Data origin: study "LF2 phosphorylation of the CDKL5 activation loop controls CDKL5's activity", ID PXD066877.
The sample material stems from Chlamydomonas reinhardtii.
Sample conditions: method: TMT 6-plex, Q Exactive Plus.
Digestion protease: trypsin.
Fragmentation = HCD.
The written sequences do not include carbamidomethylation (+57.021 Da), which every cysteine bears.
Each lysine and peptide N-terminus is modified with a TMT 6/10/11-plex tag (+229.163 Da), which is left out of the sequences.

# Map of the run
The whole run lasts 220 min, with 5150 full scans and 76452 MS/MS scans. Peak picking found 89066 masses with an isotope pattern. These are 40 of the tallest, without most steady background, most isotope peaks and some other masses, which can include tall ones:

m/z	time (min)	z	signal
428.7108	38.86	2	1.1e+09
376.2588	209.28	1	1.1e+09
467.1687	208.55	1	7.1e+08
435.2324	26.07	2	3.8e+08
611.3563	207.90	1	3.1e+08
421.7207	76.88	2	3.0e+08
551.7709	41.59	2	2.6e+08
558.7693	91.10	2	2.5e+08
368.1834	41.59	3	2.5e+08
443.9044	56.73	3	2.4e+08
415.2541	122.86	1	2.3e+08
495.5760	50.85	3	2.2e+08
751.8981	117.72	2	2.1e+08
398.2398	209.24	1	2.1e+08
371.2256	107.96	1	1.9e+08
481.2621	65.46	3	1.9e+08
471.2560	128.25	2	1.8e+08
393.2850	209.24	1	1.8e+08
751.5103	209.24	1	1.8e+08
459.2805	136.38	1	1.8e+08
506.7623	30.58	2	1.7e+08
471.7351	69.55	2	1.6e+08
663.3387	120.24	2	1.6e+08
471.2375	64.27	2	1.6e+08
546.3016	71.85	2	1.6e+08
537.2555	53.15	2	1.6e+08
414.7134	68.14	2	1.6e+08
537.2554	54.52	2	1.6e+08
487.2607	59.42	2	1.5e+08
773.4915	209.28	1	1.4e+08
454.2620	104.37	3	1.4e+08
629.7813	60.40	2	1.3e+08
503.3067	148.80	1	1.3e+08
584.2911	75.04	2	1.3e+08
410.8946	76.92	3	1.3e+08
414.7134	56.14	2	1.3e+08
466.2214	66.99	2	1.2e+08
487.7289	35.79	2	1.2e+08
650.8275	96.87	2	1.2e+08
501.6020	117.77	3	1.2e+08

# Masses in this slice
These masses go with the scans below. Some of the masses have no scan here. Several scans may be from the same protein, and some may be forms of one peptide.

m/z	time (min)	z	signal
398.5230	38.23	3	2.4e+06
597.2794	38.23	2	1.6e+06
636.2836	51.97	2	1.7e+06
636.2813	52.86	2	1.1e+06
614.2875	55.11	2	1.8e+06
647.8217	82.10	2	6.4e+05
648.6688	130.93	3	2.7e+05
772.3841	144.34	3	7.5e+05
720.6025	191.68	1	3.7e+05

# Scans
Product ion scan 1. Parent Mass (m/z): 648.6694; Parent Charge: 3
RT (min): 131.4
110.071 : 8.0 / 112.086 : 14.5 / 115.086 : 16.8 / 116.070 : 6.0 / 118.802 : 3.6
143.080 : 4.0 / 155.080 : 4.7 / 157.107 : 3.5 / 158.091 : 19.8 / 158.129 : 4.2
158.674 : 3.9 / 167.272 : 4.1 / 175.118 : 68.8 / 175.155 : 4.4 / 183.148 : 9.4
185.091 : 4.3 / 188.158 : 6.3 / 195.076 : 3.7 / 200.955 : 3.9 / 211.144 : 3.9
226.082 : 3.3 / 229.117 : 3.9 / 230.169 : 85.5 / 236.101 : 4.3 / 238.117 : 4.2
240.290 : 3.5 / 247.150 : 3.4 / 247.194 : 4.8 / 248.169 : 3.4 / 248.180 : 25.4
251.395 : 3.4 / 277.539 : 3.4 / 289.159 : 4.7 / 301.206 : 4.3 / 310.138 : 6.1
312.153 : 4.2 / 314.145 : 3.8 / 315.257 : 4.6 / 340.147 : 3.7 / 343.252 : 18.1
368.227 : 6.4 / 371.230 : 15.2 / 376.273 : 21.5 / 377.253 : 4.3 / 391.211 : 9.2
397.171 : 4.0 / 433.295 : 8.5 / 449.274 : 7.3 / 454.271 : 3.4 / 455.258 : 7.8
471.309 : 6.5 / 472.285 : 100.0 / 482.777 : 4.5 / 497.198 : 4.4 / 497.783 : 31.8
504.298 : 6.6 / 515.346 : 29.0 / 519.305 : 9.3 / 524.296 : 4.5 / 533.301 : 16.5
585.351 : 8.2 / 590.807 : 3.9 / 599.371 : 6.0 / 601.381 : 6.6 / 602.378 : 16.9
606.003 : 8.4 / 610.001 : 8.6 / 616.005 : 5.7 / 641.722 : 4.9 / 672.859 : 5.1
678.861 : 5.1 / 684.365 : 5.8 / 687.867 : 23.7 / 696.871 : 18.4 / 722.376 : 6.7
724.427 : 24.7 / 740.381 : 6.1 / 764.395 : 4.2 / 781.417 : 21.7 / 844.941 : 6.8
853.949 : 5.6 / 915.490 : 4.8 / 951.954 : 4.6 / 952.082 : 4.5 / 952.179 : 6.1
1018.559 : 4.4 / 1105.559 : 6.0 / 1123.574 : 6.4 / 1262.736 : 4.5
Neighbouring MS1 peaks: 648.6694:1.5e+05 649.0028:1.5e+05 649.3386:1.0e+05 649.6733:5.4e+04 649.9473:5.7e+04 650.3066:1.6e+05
Shortlist:
  LQGGRPSS(+79.97)APPDSPIR [0.75]
  LQGGRPS(+79.97)SAPPDSPIR [0.20]
The site of the modification is ambiguous.
Peak identities, taking the likeliest candidate:
- imm. R-NH3, 112.086
- y1-H2O+, 157.107
- y1-NH3+, 158.091
- y1+, 175.118
- int PI-CO, 183.148
- int PS, 185.091
- int PI, 211.144
- cleaved tag, 230.169
- int PPD, 310.138
- a1+, 315.257
- b1+, 343.252
- y3-NH3+, 368.227
- b5++, 371.230
- y7++, 391.211
- int PPDS, 397.171
- y4-H2O+, 454.271
- y4-NH3+, 455.258
- b2+, 471.309
- y4+, 472.285
- b8-H3PO4++, 497.783
- b9-H3PO4++, 533.301
- b4+, 585.351
- precursor-H3PO4+++, 616.005
- y6+, 684.365
- b12-H3PO4++, 687.867
- b5-NH3+, 724.427
- y7-NH3+, 764.395
- y7+, 781.417
- y11-H3PO4+, 1105.559

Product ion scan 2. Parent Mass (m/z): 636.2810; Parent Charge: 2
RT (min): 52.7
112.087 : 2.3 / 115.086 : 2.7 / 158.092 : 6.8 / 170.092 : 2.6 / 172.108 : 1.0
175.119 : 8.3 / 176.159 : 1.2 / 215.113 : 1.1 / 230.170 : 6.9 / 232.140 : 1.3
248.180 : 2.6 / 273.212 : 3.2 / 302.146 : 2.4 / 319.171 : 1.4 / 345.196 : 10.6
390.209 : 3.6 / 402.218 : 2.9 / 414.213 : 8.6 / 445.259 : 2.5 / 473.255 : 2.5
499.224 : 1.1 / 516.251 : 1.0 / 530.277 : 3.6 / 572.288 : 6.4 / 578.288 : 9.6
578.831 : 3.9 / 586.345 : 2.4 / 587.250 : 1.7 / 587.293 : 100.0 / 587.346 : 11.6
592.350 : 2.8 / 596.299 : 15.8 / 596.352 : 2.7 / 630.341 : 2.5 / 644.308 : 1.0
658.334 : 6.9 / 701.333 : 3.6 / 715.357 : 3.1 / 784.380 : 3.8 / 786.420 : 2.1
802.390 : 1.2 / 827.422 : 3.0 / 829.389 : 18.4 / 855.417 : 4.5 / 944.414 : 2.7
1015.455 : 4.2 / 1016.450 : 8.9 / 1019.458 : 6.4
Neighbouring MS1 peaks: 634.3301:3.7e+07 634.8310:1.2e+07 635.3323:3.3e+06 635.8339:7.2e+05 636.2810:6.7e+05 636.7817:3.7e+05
Shortlist:
  DGAGGAGS(+79.97)ASGR [0.99]
Peak identities:
- imm. R-NH3, 112.087
- y1-NH3+, 158.092
- y1+, 175.119
- y2-NH3+, 215.113
- cleaved tag, 230.170
- y2+, 232.140
- y3-NH3+, 302.146
- y3+, 319.171
- b1+, 345.196
- y4+, 390.209
- b2+, 402.218
- a3+, 445.259
- b3+, 473.255
- y6-H3PO4+, 516.251
- b4+, 530.277
- b5+, 587.293
- a6+, 630.341
- y8-H3PO4+, 644.308
- b6+, 658.334
- y9-H3PO4+, 701.333
- b7+, 715.357
- b8-H3PO4+, 784.380
- y11-H3PO4+, 829.389
- b9-H3PO4+, 855.417

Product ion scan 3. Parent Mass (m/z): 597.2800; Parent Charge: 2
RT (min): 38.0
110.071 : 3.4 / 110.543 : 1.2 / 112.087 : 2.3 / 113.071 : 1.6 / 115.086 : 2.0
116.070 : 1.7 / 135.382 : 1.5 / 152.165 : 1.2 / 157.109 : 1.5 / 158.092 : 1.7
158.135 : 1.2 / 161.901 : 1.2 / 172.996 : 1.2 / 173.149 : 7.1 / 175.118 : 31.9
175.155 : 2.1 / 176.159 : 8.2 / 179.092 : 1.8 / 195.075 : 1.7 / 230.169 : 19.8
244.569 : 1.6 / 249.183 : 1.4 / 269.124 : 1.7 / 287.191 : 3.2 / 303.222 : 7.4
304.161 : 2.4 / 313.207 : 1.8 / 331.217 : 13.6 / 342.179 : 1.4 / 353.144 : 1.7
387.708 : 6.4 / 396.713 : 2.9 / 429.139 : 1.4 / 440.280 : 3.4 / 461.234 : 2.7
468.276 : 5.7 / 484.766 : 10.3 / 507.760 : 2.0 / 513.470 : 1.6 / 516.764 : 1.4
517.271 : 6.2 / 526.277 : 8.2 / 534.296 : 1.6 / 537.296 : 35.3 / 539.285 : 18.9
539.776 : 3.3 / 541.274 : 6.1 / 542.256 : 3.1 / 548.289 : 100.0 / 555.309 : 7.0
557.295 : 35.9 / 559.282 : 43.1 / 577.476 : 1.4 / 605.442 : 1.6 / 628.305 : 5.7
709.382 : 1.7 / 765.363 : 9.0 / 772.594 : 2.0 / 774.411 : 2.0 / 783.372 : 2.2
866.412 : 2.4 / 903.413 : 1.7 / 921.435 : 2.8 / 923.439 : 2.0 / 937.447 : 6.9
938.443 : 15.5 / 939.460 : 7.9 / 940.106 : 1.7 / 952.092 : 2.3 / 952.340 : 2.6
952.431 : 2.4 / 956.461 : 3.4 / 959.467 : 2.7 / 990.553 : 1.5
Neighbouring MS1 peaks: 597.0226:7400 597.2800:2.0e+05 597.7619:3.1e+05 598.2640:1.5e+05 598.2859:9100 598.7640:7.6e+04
Shortlist:
  THS(+79.97)PGTER [0.95]
Peak identities:
- imm. H, 110.071
- imm. R-NH3, 112.087
- y1-H2O+, 157.109
- y1-NH3+, 158.092
- y1+, 175.118
- cleaved tag, 230.169
- a1+, 303.222
- y2+, 304.161
- b1+, 331.217
- b6-H3PO4++, 396.713
- a2+, 440.280
- b7-H3PO4++, 461.234
- b2+, 468.276
- b3-H3PO4+, 537.296
- y5-H2O+, 541.274
- y5-NH3+, 542.256
- precursor-H3PO4++, 548.289
- y5+, 559.282
- y6-H3PO4+, 628.305
- y7-H3PO4+, 765.363

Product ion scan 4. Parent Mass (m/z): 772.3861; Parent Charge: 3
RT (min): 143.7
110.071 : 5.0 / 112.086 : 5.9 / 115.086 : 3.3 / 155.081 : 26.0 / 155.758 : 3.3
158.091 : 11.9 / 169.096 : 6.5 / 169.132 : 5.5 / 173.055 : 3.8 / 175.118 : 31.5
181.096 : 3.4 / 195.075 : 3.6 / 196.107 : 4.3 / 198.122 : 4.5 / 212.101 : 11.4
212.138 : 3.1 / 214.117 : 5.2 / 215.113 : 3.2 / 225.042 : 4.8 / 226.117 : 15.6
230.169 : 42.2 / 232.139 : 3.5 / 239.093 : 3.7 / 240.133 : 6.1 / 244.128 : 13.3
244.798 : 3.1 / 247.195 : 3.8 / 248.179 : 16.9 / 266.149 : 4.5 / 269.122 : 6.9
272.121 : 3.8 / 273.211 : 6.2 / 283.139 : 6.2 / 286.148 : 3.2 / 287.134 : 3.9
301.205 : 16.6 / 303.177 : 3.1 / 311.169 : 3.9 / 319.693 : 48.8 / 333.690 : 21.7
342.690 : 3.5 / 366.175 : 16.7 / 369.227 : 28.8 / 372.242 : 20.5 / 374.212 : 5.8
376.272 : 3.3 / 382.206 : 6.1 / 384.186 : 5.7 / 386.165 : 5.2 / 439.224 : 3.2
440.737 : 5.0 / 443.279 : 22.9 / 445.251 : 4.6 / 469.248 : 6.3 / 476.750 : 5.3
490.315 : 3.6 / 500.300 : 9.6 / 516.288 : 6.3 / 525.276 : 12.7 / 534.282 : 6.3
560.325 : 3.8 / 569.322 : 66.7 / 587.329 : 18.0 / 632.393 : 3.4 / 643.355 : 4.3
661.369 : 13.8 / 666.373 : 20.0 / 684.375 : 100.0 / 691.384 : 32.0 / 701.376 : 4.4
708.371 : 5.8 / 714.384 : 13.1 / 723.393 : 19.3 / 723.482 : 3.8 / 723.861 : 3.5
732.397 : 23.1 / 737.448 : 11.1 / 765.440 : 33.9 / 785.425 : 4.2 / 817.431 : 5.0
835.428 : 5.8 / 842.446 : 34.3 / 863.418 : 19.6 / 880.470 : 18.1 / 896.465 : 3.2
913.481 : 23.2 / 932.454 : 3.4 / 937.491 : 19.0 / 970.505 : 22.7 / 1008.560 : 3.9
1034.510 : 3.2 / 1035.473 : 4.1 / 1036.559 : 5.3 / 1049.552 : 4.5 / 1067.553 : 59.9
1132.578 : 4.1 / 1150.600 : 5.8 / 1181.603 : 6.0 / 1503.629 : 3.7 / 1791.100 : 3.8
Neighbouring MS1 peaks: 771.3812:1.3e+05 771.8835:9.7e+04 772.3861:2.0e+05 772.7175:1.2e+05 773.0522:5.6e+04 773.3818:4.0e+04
Shortlist:
  AAAGS(+79.97)PVN(+0.98)GVNPGAGTPAAAAAGR [0.90]
Peak identities:
- imm. R-NH3, 112.086
- int PG, 155.081
- y1-NH3+, 158.091
- int PA, 169.096
- int N(+0.98)G, 173.055
- y1+, 175.118
- int NP, 212.101
- int VN, 214.117
- y2-NH3+, 215.113
- int PGA, 226.117
- cleaved tag, 230.169
- y2+, 232.139
- int PAA, 240.133
- int NPG, 269.122
- int VN(+0.98)G, 272.121
- a1+, 273.211
- int PGAG, 283.139
- y3-NH3+, 286.148
- int GAGT, 287.134
- b1+, 301.205
- y3+, 303.177
- int VNP, 311.169
- y8++, 342.690
- b2+, 372.242
- y4+, 374.212
- int PAAAA, 382.206
- int PGAGT, 384.186
- int N(+0.98)GVN, 386.165
- b3+, 443.279
- y5+, 445.251
- y12-H2O++, 476.750
- b4+, 500.300
- y6+, 516.288
- y13-H2O++, 525.276
- y13++, 534.282
- b5-H3PO4+, 569.322
- y7+, 587.329
- b6-H3PO4+, 666.373
- y8+, 684.375
- b7-H3PO4+, 765.440
- y9+, 785.425
- a7+, 835.428
- y10+, 842.446
- b7+, 863.418
- b8-H3PO4+, 880.470
- y11-NH3+, 896.465
- y11+, 913.481
- b9-H3PO4+, 937.491
- y12+, 970.505
- b9+, 1035.473
- b10-H3PO4+, 1036.559
- y13-H2O+, 1049.552
- y13+, 1067.553
- b11-H3PO4+, 1150.600
- y14+, 1181.603

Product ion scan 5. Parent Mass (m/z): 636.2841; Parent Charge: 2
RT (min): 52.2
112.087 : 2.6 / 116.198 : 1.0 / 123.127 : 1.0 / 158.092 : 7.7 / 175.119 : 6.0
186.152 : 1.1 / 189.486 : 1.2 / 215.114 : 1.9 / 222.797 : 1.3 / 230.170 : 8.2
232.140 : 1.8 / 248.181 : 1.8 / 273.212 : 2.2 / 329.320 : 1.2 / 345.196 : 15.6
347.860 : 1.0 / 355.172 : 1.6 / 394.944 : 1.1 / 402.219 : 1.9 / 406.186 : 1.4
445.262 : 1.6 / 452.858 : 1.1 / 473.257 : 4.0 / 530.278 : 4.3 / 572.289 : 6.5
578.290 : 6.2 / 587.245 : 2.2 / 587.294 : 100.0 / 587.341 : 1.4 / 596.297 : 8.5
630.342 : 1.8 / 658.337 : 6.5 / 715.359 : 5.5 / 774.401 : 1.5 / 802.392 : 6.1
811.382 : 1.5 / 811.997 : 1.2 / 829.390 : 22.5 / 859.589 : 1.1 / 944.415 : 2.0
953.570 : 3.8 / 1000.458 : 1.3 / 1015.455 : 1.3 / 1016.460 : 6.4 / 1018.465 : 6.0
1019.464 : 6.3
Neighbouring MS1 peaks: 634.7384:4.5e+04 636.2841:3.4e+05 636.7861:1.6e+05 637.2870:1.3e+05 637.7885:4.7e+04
Same precursor as scan 2. A modification may sit on another residue here, which would move the fragments between the two sites. Recurring here: scan 2's b2+, b3+, b4+, b5+, b6+, b7+, y1+ and y2+.
Shortlist:
  DGAGGAGSAS(+79.97)GR [0.90]
  DGAGGAGS(+79.97)ASGR [0.10]
The site of the modification is ambiguous.
Peak identities, taking the likeliest candidate:
- imm. R-NH3, 112.087
- y1-NH3+, 158.092
- y1+, 175.119
- y2-NH3+, 215.114
- cleaved tag, 230.170
- y2+, 232.140
- b1+, 345.196
- b2+, 402.219
- a3+, 445.262
- b3+, 473.257
- b4+, 530.278
- b5+, 587.294
- a6+, 630.342
- b6+, 658.337
- b7+, 715.359
- b8+, 802.392
- y11-H3PO4+, 829.390

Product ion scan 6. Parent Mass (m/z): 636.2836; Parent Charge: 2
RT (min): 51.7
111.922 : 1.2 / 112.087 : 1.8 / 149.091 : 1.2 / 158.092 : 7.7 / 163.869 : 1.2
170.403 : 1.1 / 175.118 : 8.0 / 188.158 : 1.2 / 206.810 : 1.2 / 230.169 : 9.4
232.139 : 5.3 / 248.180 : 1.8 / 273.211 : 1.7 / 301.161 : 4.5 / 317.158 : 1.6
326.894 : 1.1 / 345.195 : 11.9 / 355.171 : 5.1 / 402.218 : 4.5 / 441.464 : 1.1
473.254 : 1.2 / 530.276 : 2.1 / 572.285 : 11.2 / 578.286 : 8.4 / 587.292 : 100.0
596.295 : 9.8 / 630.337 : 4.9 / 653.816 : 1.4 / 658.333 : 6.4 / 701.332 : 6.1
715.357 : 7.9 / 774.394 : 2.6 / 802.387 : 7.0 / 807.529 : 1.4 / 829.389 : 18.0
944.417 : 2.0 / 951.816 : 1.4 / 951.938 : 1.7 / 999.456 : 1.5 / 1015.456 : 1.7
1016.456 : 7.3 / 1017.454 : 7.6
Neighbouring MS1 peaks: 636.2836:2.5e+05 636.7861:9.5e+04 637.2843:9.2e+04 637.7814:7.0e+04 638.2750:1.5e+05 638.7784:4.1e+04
The same precursor as scan 5. The peaks in common include that scan's b3+, b4+, b5+, b6+, b7+, b8+, y1+ and y2+.
Shortlist:
  DGAGGAGSAS(+79.97)GR [0.98]
Peak identities:
- imm. R-NH3, 112.087
- y1-NH3+, 158.092
- y1+, 175.118
- cleaved tag, 230.169
- y2+, 232.139
- y3-H3PO4+, 301.161
- b1+, 345.195
- b2+, 402.218
- b3+, 473.254
- b4+, 530.276
- b5+, 587.292
- a6+, 630.337
- b6+, 658.333
- y9-H3PO4+, 701.332
- b7+, 715.357
- a8+, 774.394
- b8+, 802.387
- y11-H3PO4+, 829.389

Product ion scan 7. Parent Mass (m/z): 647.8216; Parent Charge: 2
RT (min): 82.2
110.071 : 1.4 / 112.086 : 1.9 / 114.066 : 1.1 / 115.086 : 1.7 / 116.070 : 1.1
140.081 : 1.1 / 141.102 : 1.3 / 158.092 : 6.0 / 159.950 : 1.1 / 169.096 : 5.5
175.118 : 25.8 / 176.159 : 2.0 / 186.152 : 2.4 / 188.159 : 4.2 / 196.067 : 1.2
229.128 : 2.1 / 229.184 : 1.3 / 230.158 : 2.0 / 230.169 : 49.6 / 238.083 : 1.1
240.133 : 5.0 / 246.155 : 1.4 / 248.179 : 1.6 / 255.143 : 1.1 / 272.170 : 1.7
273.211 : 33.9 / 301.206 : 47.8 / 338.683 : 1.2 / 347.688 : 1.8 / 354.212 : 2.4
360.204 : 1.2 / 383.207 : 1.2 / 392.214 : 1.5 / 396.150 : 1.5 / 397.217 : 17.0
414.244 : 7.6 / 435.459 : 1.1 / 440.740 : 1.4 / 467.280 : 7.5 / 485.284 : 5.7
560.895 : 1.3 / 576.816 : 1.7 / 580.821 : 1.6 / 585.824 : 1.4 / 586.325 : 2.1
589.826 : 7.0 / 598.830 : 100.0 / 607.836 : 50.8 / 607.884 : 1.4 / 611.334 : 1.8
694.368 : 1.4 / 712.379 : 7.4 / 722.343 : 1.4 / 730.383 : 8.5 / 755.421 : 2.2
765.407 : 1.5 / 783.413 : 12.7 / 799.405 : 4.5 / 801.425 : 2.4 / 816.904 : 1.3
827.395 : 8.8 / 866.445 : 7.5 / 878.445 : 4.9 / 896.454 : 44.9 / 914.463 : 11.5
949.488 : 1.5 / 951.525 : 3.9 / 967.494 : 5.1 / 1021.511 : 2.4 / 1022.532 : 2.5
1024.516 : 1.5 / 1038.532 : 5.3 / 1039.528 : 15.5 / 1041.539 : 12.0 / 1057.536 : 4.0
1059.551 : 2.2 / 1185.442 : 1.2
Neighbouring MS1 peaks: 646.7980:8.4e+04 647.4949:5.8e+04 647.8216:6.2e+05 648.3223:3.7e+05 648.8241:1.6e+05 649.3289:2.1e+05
Shortlist:
  APS(+79.97)GSTAPAAR [0.99]
Peak identities:
- imm. R-NH3, 112.086
- int AP-CO, 141.102
- y1-NH3+, 158.092
- int AP, 169.096
- y1+, 175.118
- y2-NH3+, 229.128
- cleaved tag, 230.169
- int APA, 240.133
- y2+, 246.155
- a1+, 273.211
- b1+, 301.206
- y4-NH3+, 397.217
- y4+, 414.244
- b3-H3PO4+, 467.280
- y5+, 485.284
- y6+, 586.325
- precursor-H3PO4++, 598.830
- b5-H3PO4+, 611.334
- b6-H3PO4+, 712.379
- y8+, 730.383
- b7-H3PO4+, 783.413
- y9-H3PO4+, 799.405
- y10-H3PO4+, 896.454
- b10-H3PO4+, 1022.532

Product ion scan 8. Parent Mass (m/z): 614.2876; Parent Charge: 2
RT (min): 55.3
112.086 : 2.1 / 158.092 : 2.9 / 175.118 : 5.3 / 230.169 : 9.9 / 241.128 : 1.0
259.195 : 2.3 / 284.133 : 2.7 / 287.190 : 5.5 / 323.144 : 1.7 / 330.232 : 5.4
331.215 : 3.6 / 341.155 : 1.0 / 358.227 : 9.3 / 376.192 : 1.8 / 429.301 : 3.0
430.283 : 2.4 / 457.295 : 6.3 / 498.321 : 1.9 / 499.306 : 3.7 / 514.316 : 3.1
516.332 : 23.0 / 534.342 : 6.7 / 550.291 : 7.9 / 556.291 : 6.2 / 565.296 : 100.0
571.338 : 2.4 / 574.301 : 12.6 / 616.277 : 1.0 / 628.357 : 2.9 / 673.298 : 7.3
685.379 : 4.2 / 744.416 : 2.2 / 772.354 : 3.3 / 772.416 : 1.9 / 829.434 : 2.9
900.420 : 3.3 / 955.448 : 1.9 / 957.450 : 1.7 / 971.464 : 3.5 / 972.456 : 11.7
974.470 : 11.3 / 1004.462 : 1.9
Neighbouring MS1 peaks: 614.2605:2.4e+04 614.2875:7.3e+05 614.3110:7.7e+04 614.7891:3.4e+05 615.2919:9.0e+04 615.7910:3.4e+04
Shortlist:
  GAVGGGGSGGS(+79.97)R [0.85]
  GAVGGGGS(+79.97)GGSR [0.15]
The site of the modification is ambiguous.
Peak identities, taking the likeliest candidate:
- imm. R-NH3, 112.086
- y1-NH3+, 158.092
- y1+, 175.118
- cleaved tag, 230.169
- a1+, 259.195
- b1+, 287.190
- a2+, 330.232
- b2+, 358.227
- a3+, 429.301
- b3+, 457.295
- b4+, 514.316
- precursor-H3PO4++, 565.296
- b5+, 571.338
- y8-H3PO4+, 616.277
- b6+, 628.357
- y9-H3PO4+, 673.298
- b7+, 685.379
- a8+, 744.416
- b8+, 772.416
- b9+, 829.434

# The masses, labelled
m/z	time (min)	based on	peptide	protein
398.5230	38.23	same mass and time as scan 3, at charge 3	THS(+79.97)PGTER	non-specific serine/threonine protein kinase (A0A2K3E2S1)
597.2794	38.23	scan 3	THS(+79.97)PGTER	non-specific serine/threonine protein kinase (A0A2K3E2S1)
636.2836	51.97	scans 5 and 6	DGAGGAGSAS(+79.97)GR	non-specific serine/threonine protein kinase (A0A2K3E2S1)
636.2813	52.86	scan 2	DGAGGAGS(+79.97)ASGR	non-specific serine/threonine protein kinase (A0A2K3E2S1)
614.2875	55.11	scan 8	GAVGGGGSGGS(+79.97)R (site uncertain)	non-specific serine/threonine protein kinase (A0A2K3E2S1)
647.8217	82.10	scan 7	APS(+79.97)GSTAPAAR	non-specific serine/threonine protein kinase (A0A2K3E2S1)
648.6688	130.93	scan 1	LQGGRPSS(+79.97)APPDSPIR (site uncertain)	non-specific serine/threonine protein kinase (A0A2K3E2S1)
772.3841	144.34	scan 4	AAAGS(+79.97)PVN(+0.98)GVNPGAGTPAAAAAGR	non-specific serine/threonine protein kinase (A0A2K3E2S1)
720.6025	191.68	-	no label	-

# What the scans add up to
- Scans 1, 2, 3, 4, 5, 6, 7 and 8: 6 peptides of non-specific serine/threonine protein kinase (CHLRE_02g107800v5, A0A2K3E2S1). These scans cover residues 382-405, 454-465, 488-503, 632-643, 841-848 and 853-863 of its 870 residues.